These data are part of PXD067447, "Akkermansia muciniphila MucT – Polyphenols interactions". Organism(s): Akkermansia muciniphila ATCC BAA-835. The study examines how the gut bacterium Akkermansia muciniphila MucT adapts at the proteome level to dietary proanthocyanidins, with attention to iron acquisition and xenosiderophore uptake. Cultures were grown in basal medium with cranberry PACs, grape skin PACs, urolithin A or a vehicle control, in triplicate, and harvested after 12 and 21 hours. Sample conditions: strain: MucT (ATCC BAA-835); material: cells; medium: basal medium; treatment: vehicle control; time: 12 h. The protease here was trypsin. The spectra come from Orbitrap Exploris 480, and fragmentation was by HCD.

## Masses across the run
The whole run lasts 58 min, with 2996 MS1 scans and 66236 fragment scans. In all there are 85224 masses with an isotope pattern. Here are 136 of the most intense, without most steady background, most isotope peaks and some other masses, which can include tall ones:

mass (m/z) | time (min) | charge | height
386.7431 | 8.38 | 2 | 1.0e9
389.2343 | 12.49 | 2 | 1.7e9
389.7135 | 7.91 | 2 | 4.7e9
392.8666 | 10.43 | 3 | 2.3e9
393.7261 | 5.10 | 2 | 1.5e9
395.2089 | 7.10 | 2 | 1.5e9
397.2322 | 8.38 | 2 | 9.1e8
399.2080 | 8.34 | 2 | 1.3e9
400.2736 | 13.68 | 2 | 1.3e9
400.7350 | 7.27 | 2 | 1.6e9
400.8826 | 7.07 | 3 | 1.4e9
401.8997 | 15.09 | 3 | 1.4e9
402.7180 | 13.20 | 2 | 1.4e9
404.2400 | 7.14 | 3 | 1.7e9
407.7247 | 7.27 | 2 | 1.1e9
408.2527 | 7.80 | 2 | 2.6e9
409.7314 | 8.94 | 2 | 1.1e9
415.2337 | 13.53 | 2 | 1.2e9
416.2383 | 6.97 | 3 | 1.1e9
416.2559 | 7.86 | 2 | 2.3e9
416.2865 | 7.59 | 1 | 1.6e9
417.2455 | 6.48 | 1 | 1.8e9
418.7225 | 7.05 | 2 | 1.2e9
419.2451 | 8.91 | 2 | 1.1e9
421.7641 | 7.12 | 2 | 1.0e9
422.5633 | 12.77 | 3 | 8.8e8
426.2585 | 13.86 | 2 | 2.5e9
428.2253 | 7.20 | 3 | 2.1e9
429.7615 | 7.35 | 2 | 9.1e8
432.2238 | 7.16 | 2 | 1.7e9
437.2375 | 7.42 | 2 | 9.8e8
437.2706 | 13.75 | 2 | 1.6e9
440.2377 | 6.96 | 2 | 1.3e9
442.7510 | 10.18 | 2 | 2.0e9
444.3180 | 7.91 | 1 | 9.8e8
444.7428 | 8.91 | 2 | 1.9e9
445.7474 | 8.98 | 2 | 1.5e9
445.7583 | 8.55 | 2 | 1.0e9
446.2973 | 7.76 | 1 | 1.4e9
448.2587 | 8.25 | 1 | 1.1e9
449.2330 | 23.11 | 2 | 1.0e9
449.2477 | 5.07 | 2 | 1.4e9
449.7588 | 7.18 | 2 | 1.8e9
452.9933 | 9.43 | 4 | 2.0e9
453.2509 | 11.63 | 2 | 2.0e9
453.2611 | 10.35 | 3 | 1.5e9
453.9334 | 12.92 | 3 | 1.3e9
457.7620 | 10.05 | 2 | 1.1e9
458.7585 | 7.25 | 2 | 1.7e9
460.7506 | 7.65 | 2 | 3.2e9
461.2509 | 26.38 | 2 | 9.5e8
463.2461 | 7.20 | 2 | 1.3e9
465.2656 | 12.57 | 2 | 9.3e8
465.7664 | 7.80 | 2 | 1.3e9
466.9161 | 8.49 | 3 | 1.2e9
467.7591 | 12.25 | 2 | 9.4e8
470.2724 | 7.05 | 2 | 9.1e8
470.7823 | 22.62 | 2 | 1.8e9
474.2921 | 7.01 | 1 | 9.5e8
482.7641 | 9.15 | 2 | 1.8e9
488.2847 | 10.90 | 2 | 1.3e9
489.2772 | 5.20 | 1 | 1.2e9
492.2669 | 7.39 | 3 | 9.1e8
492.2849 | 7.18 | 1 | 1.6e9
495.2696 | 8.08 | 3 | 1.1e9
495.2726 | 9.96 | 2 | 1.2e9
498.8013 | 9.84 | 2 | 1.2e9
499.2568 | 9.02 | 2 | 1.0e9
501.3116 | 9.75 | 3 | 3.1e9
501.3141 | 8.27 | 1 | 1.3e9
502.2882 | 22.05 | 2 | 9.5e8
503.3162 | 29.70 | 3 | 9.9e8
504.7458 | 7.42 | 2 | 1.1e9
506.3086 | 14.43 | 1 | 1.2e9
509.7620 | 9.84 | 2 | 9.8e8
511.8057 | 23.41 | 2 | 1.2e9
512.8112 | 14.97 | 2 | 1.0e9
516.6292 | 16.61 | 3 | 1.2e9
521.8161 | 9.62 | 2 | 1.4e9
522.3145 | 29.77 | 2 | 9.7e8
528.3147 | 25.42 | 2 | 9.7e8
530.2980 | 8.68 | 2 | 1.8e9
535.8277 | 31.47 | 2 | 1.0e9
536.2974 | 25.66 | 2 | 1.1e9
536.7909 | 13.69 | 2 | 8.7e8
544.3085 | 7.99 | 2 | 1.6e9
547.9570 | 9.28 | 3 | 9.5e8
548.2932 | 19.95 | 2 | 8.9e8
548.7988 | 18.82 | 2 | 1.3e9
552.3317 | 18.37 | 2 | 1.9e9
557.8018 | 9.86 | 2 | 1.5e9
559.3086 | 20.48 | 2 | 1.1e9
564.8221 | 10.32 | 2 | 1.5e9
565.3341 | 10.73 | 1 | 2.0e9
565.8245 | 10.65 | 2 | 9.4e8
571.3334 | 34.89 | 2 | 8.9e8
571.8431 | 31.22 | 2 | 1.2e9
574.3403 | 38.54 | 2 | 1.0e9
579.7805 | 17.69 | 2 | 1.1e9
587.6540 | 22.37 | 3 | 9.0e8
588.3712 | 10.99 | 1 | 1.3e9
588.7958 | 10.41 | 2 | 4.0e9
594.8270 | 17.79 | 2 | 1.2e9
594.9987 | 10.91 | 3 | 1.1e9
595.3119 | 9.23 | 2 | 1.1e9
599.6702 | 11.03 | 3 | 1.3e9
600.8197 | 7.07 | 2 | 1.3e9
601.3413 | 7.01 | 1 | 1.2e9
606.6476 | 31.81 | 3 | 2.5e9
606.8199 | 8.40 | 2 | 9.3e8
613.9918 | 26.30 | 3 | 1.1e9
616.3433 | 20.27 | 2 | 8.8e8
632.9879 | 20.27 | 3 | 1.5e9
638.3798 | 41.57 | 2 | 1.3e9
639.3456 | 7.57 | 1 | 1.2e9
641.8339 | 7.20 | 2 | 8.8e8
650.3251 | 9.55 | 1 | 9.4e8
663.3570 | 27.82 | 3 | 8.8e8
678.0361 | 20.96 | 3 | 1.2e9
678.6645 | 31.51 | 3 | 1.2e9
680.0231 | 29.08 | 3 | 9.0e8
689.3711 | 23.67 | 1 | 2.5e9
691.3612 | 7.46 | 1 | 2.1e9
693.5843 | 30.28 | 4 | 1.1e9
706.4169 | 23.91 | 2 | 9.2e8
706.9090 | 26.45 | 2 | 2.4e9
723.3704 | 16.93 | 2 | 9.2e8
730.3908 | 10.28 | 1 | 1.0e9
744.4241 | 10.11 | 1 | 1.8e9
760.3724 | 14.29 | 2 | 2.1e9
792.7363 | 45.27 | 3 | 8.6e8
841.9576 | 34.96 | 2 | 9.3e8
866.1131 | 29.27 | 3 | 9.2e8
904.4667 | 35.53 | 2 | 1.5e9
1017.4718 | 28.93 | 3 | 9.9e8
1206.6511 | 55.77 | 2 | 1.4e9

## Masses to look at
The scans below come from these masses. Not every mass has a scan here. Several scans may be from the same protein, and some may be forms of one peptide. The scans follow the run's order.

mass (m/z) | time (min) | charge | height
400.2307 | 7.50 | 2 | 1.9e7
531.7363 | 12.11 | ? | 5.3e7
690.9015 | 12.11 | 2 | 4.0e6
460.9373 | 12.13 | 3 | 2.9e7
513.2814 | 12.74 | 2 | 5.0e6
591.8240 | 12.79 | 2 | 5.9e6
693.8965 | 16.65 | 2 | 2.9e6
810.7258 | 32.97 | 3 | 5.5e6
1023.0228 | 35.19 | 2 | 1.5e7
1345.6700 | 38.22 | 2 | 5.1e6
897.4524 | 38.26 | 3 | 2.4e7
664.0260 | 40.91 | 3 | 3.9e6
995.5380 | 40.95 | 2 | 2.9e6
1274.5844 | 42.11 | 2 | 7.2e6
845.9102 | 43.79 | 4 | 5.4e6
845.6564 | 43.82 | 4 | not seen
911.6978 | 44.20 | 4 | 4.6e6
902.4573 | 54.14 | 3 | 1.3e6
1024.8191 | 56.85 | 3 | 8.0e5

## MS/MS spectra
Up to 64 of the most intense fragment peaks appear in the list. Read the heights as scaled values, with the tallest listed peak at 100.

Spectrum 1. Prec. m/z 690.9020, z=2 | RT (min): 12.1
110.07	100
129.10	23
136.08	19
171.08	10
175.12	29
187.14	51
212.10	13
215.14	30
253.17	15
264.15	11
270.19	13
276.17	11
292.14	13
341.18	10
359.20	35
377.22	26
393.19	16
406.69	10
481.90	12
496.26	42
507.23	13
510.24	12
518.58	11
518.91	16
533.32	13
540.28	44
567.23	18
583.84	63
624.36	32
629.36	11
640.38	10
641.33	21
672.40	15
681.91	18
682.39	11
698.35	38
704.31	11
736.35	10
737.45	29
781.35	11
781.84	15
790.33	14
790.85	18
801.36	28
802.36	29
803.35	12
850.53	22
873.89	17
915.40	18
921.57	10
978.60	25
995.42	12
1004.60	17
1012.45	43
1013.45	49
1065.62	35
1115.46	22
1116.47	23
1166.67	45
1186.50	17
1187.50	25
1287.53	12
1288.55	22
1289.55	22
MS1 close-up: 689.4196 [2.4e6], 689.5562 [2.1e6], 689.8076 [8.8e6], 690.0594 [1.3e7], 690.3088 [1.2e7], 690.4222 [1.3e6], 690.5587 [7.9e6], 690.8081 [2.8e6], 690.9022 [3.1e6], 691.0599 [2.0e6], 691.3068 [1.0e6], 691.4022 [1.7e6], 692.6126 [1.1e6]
Sequence: TLTSGALIKHPSR
Reliability: near certain
Also possible: -
Protein: Chorismate binding-like protein (Amuc_1871, B2UN74)
Annotation:
m/z 110.07: immonium H
m/z 175.12: y_1
m/z 187.14: a_2
m/z 215.14: b_2
m/z 359.20: y_3
m/z 496.26: y_4
m/z 533.32: y_10++
m/z 583.84: y_11++
m/z 624.36: y_5
m/z 640.38: y_12++
m/z 682.39: parent-NH3++
m/z 737.45: y_6
m/z 850.53: y_7
m/z 921.57: y_8
m/z 978.60: y_9
m/z 1004.60: b_10-H2O
m/z 1065.62: y_10
m/z 1166.67: y_11
Probably mixed in: LRKCQNCGSSTPGHTACPNCGTYTTR/4 at m/z 689.81, with b_2 270.19, y_2 276.17, y_3 377.22, y_4 540.28, b_5 629.36, y_5 641.33, y_6 698.35, y_7 801.36, y_8 915.40, y_9 1012.45, y_10 1115.46, y_11 1186.50

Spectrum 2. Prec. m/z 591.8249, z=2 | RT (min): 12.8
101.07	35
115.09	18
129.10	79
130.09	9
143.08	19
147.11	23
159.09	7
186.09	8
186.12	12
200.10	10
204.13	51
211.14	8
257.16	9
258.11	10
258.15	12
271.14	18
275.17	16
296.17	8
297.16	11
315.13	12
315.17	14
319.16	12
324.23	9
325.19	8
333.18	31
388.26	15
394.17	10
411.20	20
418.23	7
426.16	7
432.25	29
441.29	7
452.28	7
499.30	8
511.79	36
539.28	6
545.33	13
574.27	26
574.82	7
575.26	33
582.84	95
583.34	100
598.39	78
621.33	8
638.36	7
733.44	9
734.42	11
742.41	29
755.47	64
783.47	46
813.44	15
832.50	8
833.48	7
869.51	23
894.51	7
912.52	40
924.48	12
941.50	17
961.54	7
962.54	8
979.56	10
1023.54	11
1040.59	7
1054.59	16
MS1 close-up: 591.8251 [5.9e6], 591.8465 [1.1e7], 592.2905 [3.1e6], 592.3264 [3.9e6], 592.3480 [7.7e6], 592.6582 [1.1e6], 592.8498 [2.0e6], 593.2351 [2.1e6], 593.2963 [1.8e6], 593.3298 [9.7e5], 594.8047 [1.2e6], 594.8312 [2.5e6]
Sequence: AAQEGQPLIQK
Reliability: very likely
Also possible: -
Protein: Rubrerythrin (Amuc_0865, B2UQG3)
Annotation:
m/z 101.07: immonium Q
m/z 115.09: a_2
m/z 129.10: y_1-H2O
m/z 130.09: y_1-NH3
m/z 143.08: b_2
m/z 147.11: y_1
m/z 257.16: y_2-H2O
m/z 258.15: y_2-NH3
m/z 271.14: b_3
m/z 275.17: y_2
m/z 315.13: internal-QEG
m/z 324.23: internal-PLI
m/z 388.26: y_3
m/z 452.28: internal-QPLI
m/z 511.79: y_9-H2O++
m/z 598.39: y_5
m/z 783.47: y_7
m/z 894.51: y_8-H2O
m/z 912.52: y_8
m/z 1023.54: y_9-NH3
Probably mixed in: KIQAPQVVDGK/2 at m/z 591.85, with y_2 204.13, y_3 319.16, y_4 418.23, b_4 441.29, y_7 742.41, y_8 813.44, y_9 941.50, b_9 979.56, y_10 1054.59

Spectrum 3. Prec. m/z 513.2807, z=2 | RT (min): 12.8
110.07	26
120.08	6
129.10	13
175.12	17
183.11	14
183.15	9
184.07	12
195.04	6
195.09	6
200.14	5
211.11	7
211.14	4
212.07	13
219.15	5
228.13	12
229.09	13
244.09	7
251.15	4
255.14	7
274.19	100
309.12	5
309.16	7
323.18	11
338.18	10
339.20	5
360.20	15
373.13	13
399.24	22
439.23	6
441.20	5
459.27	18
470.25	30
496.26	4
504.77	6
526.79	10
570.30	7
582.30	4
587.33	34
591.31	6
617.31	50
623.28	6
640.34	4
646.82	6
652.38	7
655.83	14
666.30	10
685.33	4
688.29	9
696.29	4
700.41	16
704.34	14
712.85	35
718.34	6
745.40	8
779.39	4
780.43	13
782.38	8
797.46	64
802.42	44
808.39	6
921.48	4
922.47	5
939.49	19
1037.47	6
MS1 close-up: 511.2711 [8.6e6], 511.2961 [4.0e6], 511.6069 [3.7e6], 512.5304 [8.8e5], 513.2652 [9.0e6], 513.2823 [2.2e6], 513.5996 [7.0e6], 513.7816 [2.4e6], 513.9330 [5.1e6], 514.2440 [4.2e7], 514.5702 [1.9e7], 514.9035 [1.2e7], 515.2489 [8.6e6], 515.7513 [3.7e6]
Sequence: NNPIQVGQR
Reliability: near certain
Also possible: -
Protein: 17 kDa surface antigen (Amuc_1310, B2URP9)
Annotation:
m/z 175.12: y_1
m/z 212.07: b_2-NH3
m/z 229.09: b_2
m/z 309.12: b_3-NH3
m/z 339.20: internal-PIQ
m/z 360.20: y_3
m/z 399.24: y_7++
m/z 439.23: b_4
m/z 459.27: y_4
m/z 504.77: parent-NH3++
m/z 570.30: y_5-NH3
m/z 587.33: y_5
m/z 700.41: y_6
m/z 780.43: y_7-NH3
m/z 797.46: y_7
Probably mixed in: LNEEIHGKPMDVR/3 at m/z 513.27, with b_2 228.13, y_2 274.19, y_5 617.31, y_6 745.40, y_7 802.42, b_8 921.48, y_8 939.49

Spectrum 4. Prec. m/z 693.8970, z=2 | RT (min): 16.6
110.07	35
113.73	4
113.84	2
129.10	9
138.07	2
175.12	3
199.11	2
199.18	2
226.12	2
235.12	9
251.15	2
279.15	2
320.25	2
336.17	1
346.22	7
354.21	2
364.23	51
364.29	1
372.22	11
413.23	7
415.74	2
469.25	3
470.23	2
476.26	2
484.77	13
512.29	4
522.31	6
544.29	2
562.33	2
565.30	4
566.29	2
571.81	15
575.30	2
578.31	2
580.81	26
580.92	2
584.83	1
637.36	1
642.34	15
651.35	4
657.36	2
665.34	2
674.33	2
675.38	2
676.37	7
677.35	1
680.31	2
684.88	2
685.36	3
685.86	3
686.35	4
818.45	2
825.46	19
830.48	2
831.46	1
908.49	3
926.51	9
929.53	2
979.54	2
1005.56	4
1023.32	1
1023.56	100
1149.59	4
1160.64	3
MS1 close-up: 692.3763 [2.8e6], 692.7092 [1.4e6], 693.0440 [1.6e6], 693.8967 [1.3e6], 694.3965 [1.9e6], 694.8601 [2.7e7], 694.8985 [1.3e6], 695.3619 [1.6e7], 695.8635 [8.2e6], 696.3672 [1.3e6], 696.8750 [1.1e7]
Sequence: LLHPTPALGSQPR
Reliability: near certain
Also possible: -
Protein: Chorismate binding-like protein (Amuc_1871, B2UN74)
Annotation:
m/z 110.07: immonium H
m/z 175.12: y_1
m/z 199.11: internal-PT
m/z 199.18: a_2
m/z 226.12: internal-QP
m/z 235.12: internal-HP
m/z 251.15: internal-LH
m/z 336.17: internal-HPT
m/z 346.22: b_3-H2O
m/z 364.23: b_3
m/z 413.23: y_8++
m/z 469.25: y_4-H2O
m/z 470.23: y_4-NH3
m/z 512.29: y_10++
m/z 544.29: y_5
m/z 562.33: b_5
m/z 571.81: y_11-H2O++
m/z 580.81: y_11++
m/z 637.36: y_12++
m/z 684.88: parent-H2O++
m/z 825.46: y_8
m/z 908.49: y_9-H2O
m/z 926.51: y_9
m/z 1005.56: y_10-H2O
m/z 1023.56: y_10

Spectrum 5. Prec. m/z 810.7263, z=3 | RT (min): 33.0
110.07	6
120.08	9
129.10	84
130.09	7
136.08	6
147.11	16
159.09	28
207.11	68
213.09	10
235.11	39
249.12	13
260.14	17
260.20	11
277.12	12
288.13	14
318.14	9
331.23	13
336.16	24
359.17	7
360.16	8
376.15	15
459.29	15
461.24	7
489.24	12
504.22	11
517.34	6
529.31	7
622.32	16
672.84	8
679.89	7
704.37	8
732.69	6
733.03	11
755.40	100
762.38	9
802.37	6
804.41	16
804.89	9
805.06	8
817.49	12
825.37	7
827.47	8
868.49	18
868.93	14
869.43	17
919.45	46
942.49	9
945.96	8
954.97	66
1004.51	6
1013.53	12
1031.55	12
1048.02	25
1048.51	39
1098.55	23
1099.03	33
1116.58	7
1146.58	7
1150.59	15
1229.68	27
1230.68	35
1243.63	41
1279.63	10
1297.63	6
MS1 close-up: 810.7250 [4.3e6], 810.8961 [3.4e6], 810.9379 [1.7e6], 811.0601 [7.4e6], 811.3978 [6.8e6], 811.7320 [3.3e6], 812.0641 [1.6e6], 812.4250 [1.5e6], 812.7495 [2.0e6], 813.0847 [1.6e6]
Sequence: SFTWATEAEKEHADFYSVALK
Reliability: near certain
Also possible: -
Protein: Rubrerythrin (Amuc_0865, B2UQG3)
Annotation:
m/z 110.07: immonium H
m/z 120.08: immonium F
m/z 129.10: y_1-H2O
m/z 130.09: y_1-NH3
m/z 136.08: immonium Y
m/z 147.11: y_1
m/z 159.09: immonium W
m/z 207.11: a_2
m/z 235.11: b_2
m/z 249.12: internal-FT
m/z 260.14: internal-TW-CO
m/z 260.20: y_2
m/z 288.13: internal-TW
m/z 318.14: b_3-H2O
m/z 331.23: y_3
m/z 336.16: b_3
m/z 359.17: internal-TWA
m/z 504.22: b_4-H2O
m/z 517.34: y_5
m/z 704.37: y_12++
m/z 732.69: y_19+++
m/z 733.03: y_19+++ isotope
m/z 804.41: y_14++
m/z 827.47: y_7
m/z 868.93: y_15++
m/z 869.43: y_15++ isotope
m/z 919.45: y_16++
m/z 942.49: y_8
m/z 945.96: y_17-H2O++
m/z 954.97: y_17++
m/z 1013.53: y_9
m/z 1048.02: y_18++
m/z 1048.51: y_18++ isotope
m/z 1150.59: y_10
m/z 1279.63: y_11
Probably mixed in: EFTPDYLPESPIGR/2 at m/z 810.90, with b_2 277.12, y_5 529.31, y_7 755.40, y_8 868.49, y_9 1031.55, y_10 1146.58, y_11 1243.63

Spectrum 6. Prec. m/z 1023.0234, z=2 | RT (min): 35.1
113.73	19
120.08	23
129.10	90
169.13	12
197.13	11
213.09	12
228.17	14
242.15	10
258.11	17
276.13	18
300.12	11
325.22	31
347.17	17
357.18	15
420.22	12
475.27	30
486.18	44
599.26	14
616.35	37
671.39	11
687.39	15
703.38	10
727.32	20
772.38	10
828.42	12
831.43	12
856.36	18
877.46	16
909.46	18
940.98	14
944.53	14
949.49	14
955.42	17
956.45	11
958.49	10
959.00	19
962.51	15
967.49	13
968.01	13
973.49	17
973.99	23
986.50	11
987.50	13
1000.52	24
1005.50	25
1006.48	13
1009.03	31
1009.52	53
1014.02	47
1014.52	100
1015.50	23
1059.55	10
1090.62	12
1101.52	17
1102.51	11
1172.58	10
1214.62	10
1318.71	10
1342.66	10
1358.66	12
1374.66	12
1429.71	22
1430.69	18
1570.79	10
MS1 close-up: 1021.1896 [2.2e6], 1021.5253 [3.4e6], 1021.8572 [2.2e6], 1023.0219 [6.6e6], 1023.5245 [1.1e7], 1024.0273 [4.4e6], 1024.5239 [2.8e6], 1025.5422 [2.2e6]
Sequence: no peptide assigned

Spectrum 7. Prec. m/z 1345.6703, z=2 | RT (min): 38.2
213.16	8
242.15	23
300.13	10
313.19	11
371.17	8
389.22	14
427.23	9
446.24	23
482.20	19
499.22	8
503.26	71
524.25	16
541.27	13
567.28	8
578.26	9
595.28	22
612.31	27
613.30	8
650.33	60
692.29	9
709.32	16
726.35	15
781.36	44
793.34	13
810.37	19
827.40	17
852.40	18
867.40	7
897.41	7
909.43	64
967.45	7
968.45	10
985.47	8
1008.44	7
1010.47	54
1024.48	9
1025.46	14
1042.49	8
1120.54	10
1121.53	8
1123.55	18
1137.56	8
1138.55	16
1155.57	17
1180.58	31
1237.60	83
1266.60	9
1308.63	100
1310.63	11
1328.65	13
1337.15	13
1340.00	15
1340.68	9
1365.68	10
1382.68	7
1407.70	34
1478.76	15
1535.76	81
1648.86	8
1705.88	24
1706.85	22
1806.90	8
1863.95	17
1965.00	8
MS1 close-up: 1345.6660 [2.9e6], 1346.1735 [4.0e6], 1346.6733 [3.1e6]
Sequence: IQANNANTGTGIGAVAGGLTGAMFGGGNAK
Reliability: very likely
Also possible: -
Protein: 17 kDa surface antigen (Amuc_1310, B2URP9)
Annotation:
m/z 242.15: b_2
m/z 300.13: internal-ANN
m/z 313.19: b_3
m/z 371.17: internal-ANNA
m/z 389.22: y_4
m/z 427.23: b_4
m/z 446.24: y_5
m/z 503.26: y_6
m/z 524.25: b_5-NH3
m/z 541.27: b_5
m/z 595.28: b_6-NH3
m/z 612.31: b_6
m/z 650.33: y_7
m/z 709.32: b_7-NH3
m/z 726.35: b_7
m/z 781.36: y_8
m/z 810.37: b_8-NH3
m/z 827.40: b_8
m/z 852.40: y_9
m/z 867.40: b_9-NH3
m/z 909.43: y_10
m/z 967.45: b_10-H2O
m/z 968.45: b_10-NH3
m/z 985.47: b_10
m/z 1010.47: y_11
m/z 1024.48: b_11-H2O
m/z 1025.46: b_11-NH3
m/z 1042.49: b_11
m/z 1123.55: y_12
m/z 1137.56: b_12-H2O
m/z 1138.55: b_12-NH3
m/z 1155.57: b_12
m/z 1180.58: y_13
m/z 1237.60: y_14
m/z 1266.60: b_14-NH3
m/z 1308.63: y_15
m/z 1337.15: parent-NH3++
m/z 1365.68: b_15-NH3
m/z 1382.68: b_15
m/z 1407.70: y_16
m/z 1478.76: y_17
m/z 1535.76: y_18
m/z 1648.86: y_19
m/z 1705.88: y_20
m/z 1806.90: y_21
m/z 1863.95: y_22
m/z 1965.00: y_23

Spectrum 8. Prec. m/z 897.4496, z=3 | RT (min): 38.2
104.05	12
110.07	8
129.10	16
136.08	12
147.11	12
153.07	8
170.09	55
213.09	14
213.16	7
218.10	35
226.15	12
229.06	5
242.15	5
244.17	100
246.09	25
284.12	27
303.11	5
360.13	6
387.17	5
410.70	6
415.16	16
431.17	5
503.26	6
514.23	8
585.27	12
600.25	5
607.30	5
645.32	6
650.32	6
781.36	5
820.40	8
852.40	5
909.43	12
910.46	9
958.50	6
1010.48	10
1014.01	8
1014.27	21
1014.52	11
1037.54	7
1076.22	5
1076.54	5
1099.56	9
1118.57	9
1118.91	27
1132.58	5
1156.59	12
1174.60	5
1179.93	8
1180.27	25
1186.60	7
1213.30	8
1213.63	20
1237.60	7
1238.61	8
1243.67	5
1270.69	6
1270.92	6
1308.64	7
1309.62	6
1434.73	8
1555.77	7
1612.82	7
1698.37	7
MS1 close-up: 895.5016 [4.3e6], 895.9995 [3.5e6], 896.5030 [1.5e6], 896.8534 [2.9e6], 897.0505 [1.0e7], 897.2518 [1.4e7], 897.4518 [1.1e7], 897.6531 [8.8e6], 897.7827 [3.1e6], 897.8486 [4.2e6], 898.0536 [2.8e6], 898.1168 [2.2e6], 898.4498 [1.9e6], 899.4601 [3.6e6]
The same neutral mass as scan 7, at another charge and at about the same time. The peaks in common include that scan's y_6, y_7, y_8, y_9, y_10, y_11, y_14 and y_15.
Sequence: IQANNANTGTGIGAVAGGLTGAMFGGGNAK
Reliability: very likely
Also possible: -
Protein: 17 kDa surface antigen (Amuc_1310, B2URP9)
Annotation:
m/z 104.05: immonium M
m/z 129.10: y_1-H2O
m/z 147.11: y_1
m/z 242.15: b_2
m/z 503.26: y_6
m/z 650.32: y_7
m/z 781.36: y_8
m/z 852.40: y_9
m/z 909.43: y_10
m/z 1010.48: y_11
m/z 1237.60: y_14
m/z 1238.61: y_14 isotope
m/z 1308.64: y_15

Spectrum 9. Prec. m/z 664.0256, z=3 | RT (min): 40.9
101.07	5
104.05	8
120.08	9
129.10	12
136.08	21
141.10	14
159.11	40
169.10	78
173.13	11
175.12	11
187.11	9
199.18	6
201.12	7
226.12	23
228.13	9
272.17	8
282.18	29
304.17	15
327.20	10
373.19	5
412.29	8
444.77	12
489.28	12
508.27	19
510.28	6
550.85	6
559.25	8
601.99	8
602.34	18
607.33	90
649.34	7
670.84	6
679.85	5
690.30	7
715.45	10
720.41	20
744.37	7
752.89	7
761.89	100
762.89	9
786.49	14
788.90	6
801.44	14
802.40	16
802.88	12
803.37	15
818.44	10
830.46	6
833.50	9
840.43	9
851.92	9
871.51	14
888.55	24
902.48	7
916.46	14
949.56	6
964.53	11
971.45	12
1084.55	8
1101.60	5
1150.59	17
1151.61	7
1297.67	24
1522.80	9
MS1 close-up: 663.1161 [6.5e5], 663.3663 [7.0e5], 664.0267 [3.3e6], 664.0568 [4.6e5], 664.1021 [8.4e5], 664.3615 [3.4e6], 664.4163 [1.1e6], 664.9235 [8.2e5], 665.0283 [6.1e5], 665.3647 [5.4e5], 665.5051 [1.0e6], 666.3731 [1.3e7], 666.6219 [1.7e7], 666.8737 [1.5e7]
Sequence: SVPAIPQFGEMLLPHTPR
Reliability: near certain
Also possible: -
Protein: Chorismate binding-like protein (Amuc_1871, B2UN74)
Annotation:
m/z 101.07: immonium Q
m/z 104.05: immonium M
m/z 120.08: immonium F
m/z 159.11: a_2
m/z 169.10: b_2-H2O
m/z 175.12: y_1
m/z 187.11: b_2
m/z 226.12: internal-PQ
m/z 272.17: y_2
m/z 282.18: internal-PAI
m/z 304.17: y_5++
m/z 373.19: internal-PQF
m/z 510.28: y_4
m/z 601.99: y_16+++
m/z 607.33: y_5
m/z 649.34: y_11++
m/z 720.41: y_6
m/z 752.89: y_13-H2O++
m/z 761.89: y_13++
m/z 818.44: y_14++
m/z 833.50: y_7
m/z 902.48: y_16++
m/z 964.53: y_8
m/z 1150.59: y_10
m/z 1297.67: y_11
m/z 1522.80: y_13

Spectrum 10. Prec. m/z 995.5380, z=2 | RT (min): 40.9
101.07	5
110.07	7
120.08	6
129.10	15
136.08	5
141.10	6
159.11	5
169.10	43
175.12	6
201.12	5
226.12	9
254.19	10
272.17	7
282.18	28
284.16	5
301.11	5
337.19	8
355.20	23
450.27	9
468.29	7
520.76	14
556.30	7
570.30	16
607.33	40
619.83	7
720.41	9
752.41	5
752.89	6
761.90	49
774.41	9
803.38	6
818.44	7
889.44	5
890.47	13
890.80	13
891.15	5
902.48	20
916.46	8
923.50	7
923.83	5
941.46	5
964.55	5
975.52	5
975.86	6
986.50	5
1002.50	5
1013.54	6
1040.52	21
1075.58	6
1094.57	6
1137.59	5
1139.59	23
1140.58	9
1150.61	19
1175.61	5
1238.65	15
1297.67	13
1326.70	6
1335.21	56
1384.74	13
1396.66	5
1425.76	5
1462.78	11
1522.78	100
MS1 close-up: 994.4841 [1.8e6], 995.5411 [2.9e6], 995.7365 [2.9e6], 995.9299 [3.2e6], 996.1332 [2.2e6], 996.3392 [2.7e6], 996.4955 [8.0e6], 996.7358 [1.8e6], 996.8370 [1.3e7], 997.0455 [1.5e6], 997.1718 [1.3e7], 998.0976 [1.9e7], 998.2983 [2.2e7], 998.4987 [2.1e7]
The same neutral mass as scan 9, at another charge and at about the same time. Recurring here: that scan's y_6, y_8, y_10, y_11, y_13, y_13++, y_14++ and y_16++.
Sequence: SVPAIPQFGEMLLPHTPR
Reliability: near certain
Also possible: -
Protein: Chorismate binding-like protein (Amuc_1871, B2UN74)
Annotation:
m/z 101.07: immonium Q
m/z 110.07: immonium H
m/z 120.08: immonium F
m/z 159.11: a_2
m/z 169.10: b_2-H2O
m/z 175.12: y_1
m/z 226.12: internal-PQ
m/z 272.17: y_2
m/z 282.18: internal-PAI
m/z 284.16: b_3
m/z 337.19: b_4-H2O
m/z 355.20: b_4
m/z 450.27: b_5-H2O
m/z 468.29: b_5
m/z 607.33: y_5
m/z 720.41: y_6
m/z 752.89: y_13-H2O++
m/z 761.90: y_13++
m/z 818.44: y_14++
m/z 902.48: y_16++
m/z 964.55: y_8
m/z 1075.58: y_9-H2O
m/z 1150.61: y_10
m/z 1297.67: y_11
m/z 1462.78: b_14-H2O
m/z 1522.78: y_13

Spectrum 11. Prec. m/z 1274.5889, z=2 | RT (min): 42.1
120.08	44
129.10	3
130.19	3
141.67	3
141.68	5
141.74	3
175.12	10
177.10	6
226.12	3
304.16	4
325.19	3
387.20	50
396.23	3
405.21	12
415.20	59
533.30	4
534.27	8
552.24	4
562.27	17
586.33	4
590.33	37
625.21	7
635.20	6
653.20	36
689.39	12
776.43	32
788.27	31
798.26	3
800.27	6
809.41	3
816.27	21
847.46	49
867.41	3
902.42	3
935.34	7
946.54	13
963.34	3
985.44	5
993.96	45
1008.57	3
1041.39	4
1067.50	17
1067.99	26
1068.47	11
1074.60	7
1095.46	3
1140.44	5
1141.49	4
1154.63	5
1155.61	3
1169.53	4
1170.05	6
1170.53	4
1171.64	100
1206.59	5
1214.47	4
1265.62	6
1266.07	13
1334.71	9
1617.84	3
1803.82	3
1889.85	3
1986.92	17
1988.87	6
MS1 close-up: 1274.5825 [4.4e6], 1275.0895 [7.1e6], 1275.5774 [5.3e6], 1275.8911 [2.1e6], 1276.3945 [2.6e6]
Sequence: no peptide assigned

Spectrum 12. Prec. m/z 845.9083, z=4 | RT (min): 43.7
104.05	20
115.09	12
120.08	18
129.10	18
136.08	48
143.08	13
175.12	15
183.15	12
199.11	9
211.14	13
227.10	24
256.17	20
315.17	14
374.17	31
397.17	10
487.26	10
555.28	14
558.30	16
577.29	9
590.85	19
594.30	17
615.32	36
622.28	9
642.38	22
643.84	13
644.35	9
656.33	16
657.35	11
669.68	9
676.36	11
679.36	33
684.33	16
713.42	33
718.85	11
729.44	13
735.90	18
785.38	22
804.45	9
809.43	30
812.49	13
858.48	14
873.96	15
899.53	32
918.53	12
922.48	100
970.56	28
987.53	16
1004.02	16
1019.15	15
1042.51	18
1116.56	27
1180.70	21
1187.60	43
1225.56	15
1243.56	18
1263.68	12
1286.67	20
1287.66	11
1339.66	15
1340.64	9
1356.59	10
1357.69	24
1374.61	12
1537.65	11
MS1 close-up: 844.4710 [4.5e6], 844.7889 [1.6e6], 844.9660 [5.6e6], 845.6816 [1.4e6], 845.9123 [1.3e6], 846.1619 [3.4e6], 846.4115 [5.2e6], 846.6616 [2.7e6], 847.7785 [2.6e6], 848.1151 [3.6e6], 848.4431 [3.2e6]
Sequence: AAIAGETHEFESMYPEFIAVAEEEGQKAAVR
Reliability: near certain
Also possible: -
Protein: Rubrerythrin (Amuc_0865, B2UQG3)
Annotation:
m/z 104.05: immonium M
m/z 115.09: a_2
m/z 120.08: immonium F
m/z 136.08: immonium Y
m/z 143.08: b_2
m/z 175.12: y_1
m/z 199.11: internal-PE-CO
m/z 227.10: internal-PE
m/z 256.17: b_3
m/z 374.17: internal-PEF
m/z 487.26: internal-PEFI
m/z 558.30: internal-PEFIA
m/z 594.30: y_11++
m/z 615.32: y_17+++
m/z 622.28: b_12++
m/z 643.84: y_12++
m/z 669.68: y_18+++
m/z 679.36: y_13++
m/z 729.44: y_7
m/z 735.90: y_14++
m/z 785.38: y_21+++
m/z 809.43: y_15++
m/z 858.48: y_8
m/z 873.96: y_16++
m/z 922.48: y_17++
m/z 987.53: y_9
m/z 1004.02: y_18++
m/z 1116.56: y_10
m/z 1187.60: y_11
m/z 1225.56: b_12-H2O
m/z 1243.56: b_12
m/z 1286.67: y_12
m/z 1356.59: b_13-H2O
m/z 1374.61: b_13
m/z 1537.65: b_14

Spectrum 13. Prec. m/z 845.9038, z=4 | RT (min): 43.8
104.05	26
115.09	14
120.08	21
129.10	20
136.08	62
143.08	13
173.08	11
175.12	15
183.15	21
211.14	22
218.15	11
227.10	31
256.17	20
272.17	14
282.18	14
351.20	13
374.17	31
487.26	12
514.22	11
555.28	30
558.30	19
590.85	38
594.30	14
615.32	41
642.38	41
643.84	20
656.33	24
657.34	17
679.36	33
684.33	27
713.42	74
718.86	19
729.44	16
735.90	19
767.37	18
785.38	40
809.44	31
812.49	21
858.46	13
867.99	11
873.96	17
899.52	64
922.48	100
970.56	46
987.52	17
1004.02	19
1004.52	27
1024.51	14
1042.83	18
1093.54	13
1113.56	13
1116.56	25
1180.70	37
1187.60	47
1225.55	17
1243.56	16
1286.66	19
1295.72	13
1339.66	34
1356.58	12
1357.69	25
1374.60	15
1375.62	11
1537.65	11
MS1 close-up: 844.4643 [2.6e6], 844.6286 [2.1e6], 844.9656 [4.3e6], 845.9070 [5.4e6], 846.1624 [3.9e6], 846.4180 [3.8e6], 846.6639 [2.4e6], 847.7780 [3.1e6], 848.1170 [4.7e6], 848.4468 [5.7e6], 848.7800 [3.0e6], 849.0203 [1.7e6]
The same precursor as scan 12 and at about the same time. Recurring here: that scan's y_13++, y_14++, y_15++, y_16++, y_17++, y_17+++, y_18++ and y_21+++.
Sequence: AAIAGETHEFESMYPEFIAVAEEEGQKAAVR
Reliability: very likely
Also possible: -
Protein: Rubrerythrin (Amuc_0865, B2UQG3)
Annotation:
m/z 104.05: immonium M
m/z 115.09: a_2
m/z 120.08: immonium F
m/z 136.08: immonium Y
m/z 143.08: b_2
m/z 175.12: y_1
m/z 227.10: internal-PE
m/z 256.17: b_3
m/z 374.17: internal-PEF
m/z 487.26: internal-PEFI
m/z 558.30: internal-PEFIA
m/z 594.30: y_11++
m/z 615.32: y_17+++
m/z 643.84: y_12++
m/z 679.36: y_13++
m/z 729.44: y_7
m/z 735.90: y_14++
m/z 785.38: y_21+++
m/z 809.44: y_15++
m/z 873.96: y_16++
m/z 922.48: y_17++
m/z 987.52: y_9
m/z 1004.02: y_18++
m/z 1004.52: y_18++ isotope
m/z 1116.56: y_10
m/z 1187.60: y_11
m/z 1225.55: b_12-H2O
m/z 1243.56: b_12
m/z 1286.66: y_12
m/z 1356.58: b_13-H2O
m/z 1357.69: y_13
m/z 1374.60: b_13
m/z 1375.62: y_24-NH3++
m/z 1537.65: b_14

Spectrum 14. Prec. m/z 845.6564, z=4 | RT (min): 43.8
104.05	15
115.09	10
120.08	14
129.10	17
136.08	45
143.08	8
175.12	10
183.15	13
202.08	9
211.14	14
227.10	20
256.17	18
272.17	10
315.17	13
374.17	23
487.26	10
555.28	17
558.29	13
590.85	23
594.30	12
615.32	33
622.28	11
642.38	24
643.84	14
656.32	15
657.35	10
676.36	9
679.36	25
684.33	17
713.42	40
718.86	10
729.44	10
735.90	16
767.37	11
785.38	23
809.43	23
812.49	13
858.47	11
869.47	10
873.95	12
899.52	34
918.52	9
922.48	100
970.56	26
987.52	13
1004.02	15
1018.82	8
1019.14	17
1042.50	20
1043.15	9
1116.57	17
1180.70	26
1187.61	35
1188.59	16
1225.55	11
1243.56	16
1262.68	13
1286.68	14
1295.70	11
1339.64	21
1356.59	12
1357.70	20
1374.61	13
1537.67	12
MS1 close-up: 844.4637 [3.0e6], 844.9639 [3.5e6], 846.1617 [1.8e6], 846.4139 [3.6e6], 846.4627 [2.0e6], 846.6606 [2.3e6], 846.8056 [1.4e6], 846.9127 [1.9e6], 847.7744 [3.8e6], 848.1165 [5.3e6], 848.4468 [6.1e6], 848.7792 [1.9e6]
Sequence: none found

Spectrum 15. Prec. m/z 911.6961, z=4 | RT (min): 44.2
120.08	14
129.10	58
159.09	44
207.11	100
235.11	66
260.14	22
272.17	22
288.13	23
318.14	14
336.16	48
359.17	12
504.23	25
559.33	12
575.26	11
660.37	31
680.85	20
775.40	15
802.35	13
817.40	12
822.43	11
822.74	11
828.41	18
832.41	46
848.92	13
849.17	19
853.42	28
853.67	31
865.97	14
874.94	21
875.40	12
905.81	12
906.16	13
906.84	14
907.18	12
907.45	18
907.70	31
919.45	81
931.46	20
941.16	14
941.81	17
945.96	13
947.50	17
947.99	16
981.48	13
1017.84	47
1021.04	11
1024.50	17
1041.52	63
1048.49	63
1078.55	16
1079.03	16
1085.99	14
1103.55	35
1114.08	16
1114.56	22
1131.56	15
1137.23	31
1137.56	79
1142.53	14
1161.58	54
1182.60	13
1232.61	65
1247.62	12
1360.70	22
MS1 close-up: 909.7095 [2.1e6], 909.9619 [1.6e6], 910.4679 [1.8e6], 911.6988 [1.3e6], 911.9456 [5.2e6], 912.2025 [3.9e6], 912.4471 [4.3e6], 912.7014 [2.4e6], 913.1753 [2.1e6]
Against scan 5, this peptide measures about 1213.60 Da heavier. The peaks in common include that scan's b_2 and b_3. Moved by the same mass, divided by the ion's charge: scan 5's y_1 to 1360.70 (y_13 here), y_19+++ to 1137.23 (y_31+++ here).
Sequence: SFTWATEAEKEHADFYSVALKALESGDTSSLPR
Reliability: near certain
Also possible: -
Protein: Rubrerythrin (Amuc_0865, B2UQG3)
Annotation:
m/z 120.08: immonium F
m/z 159.09: immonium W
m/z 207.11: a_2
m/z 235.11: b_2
m/z 260.14: internal-TW-CO
m/z 272.17: y_2
m/z 288.13: internal-TW
m/z 318.14: b_3-H2O
m/z 336.16: b_3
m/z 359.17: internal-TWA
m/z 504.23: b_4-H2O
m/z 559.33: y_5
m/z 575.26: b_5-H2O
m/z 660.37: y_6
m/z 680.85: y_13++
m/z 775.40: y_7
m/z 802.35: b_14++
m/z 828.41: b_22+++
m/z 832.41: y_8
m/z 865.97: y_17++
m/z 907.18: parent-H2O++++
m/z 907.45: parent-NH3++++
m/z 907.70: parent-NH3++++ isotope
m/z 919.45: y_9
m/z 947.50: y_18++
m/z 1017.84: y_28+++
m/z 1021.04: y_19++
m/z 1041.52: y_29+++
m/z 1048.49: y_10
m/z 1078.55: y_20++
m/z 1085.99: b_19++
m/z 1103.55: y_30+++
m/z 1114.08: y_21++
m/z 1137.23: y_31+++
m/z 1137.56: y_31+++ isotope
m/z 1142.53: b_20++
m/z 1161.58: y_11
m/z 1182.60: y_22++
m/z 1232.61: y_12
m/z 1360.70: y_13

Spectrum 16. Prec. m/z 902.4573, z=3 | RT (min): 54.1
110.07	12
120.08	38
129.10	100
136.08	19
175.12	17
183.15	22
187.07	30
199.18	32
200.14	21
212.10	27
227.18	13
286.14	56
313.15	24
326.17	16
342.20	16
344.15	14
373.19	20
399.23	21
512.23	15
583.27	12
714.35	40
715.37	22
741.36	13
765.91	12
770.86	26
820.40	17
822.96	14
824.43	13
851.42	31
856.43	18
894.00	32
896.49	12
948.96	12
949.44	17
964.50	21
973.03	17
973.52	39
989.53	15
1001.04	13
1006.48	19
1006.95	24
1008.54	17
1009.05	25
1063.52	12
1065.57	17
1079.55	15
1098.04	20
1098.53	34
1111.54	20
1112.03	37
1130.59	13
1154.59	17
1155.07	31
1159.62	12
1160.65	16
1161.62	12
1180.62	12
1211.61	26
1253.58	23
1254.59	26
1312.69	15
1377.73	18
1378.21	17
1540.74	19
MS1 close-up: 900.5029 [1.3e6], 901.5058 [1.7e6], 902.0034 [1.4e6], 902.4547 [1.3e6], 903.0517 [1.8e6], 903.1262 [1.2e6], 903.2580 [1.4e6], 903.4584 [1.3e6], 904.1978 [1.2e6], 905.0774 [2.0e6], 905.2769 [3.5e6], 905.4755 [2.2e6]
Sequence: no confident match

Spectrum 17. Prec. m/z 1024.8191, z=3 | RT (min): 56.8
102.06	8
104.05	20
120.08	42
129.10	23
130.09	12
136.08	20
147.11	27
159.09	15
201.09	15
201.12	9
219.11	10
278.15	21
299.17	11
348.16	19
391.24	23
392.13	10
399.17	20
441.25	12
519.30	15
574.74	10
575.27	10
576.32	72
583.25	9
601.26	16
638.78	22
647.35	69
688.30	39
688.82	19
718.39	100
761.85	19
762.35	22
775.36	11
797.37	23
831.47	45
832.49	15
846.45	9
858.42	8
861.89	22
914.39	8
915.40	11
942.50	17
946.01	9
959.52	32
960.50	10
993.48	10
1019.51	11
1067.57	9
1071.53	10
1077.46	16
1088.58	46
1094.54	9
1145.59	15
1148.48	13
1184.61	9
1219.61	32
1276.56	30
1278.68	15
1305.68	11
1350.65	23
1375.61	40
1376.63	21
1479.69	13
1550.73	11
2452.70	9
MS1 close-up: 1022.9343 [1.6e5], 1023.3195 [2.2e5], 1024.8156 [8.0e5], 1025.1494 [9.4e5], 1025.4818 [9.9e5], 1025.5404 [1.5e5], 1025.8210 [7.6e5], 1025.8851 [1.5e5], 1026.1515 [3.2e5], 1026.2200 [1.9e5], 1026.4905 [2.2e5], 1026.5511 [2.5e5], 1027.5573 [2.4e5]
Sequence: WTEPSPDTYAQVFAEMMEQIAAGQLMK
Reliability: very likely
Also possible: -
Protein: Chorismate binding-like protein (Amuc_1871, B2UN74)
Annotation:
m/z 102.06: immonium E
m/z 104.05: immonium M
m/z 120.08: immonium F
m/z 129.10: y_1-H2O
m/z 130.09: y_1-NH3
m/z 136.08: immonium Y
m/z 147.11: y_1
m/z 159.09: immonium W
m/z 201.09: internal-AE
m/z 219.11: internal-FA
m/z 278.15: y_2
m/z 299.17: internal-AQV
m/z 348.16: internal-FAE
m/z 391.24: y_3
m/z 392.13: internal-EMM
m/z 399.17: b_3-H2O
m/z 519.30: y_4
m/z 576.32: y_5
m/z 583.25: b_5-H2O
m/z 601.26: b_5
m/z 647.35: y_6
m/z 718.39: y_7
m/z 831.47: y_8
m/z 914.39: b_8
m/z 942.50: y_9-NH3
m/z 959.52: y_9
m/z 1071.53: y_10-NH3
m/z 1077.46: b_9
m/z 1088.58: y_10
m/z 1148.48: b_10
m/z 1219.61: y_11
m/z 1276.56: b_11
m/z 1350.65: y_12
m/z 1375.61: b_12
m/z 1479.69: y_13
m/z 1550.73: y_14

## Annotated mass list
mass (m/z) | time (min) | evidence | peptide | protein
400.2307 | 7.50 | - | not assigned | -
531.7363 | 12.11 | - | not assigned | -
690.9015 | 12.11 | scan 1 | TLTSGALIKHPSR | Chorismate binding-like protein (B2UN74)
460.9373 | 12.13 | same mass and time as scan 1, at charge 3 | TLTSGALIKHPSR | Chorismate binding-like protein (B2UN74)
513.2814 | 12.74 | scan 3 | NNPIQVGQR | 17 kDa surface antigen (B2URP9)
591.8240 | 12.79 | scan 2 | AAQEGQPLIQK | Rubrerythrin (B2UQG3)
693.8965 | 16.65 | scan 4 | LLHPTPALGSQPR | Chorismate binding-like protein (B2UN74)
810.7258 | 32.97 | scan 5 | SFTWATEAEKEHADFYSVALK | Rubrerythrin (B2UQG3)
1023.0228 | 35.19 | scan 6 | not assigned | -
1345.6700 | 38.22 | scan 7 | IQANNANTGTGIGAVAGGLTGAMFGGGNAK | 17 kDa surface antigen (B2URP9)
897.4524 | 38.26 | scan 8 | IQANNANTGTGIGAVAGGLTGAMFGGGNAK | 17 kDa surface antigen (B2URP9)
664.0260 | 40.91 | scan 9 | SVPAIPQFGEMLLPHTPR | Chorismate binding-like protein (B2UN74)
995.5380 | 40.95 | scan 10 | SVPAIPQFGEMLLPHTPR | Chorismate binding-like protein (B2UN74)
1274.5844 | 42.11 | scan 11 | not assigned | -
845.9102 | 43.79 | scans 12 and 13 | AAIAGETHEFESMYPEFIAVAEEEGQKAAVR | Rubrerythrin (B2UQG3)
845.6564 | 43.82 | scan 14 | not assigned | -
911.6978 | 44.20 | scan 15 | SFTWATEAEKEHADFYSVALKALESGDTSSLPR | Rubrerythrin (B2UQG3)
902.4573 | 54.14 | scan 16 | not assigned | -
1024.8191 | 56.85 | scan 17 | WTEPSPDTYAQVFAEMMEQIAAGQLMK | Chorismate binding-like protein (B2UN74)

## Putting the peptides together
- Scans 1, 4, 9, 10 and 17: 4 peptides of Chorismate binding-like protein (Amuc_1871, B2UN74). These scans cover residues 5-17, 76-120 and 241-253 of its 337 residues.
- Scans 2, 5, 12, 13 and 15: 4 peptides of Rubrerythrin (Amuc_0865, B2UQG3). These scans cover residues 29-39 and 84-147 of its 182 residues.
- Scans 3, 7 and 8: 2 peptides of 17 kDa surface antigen (Amuc_1310, B2URP9). These scans cover residues 54-83 and 136-144 of its 159 residues.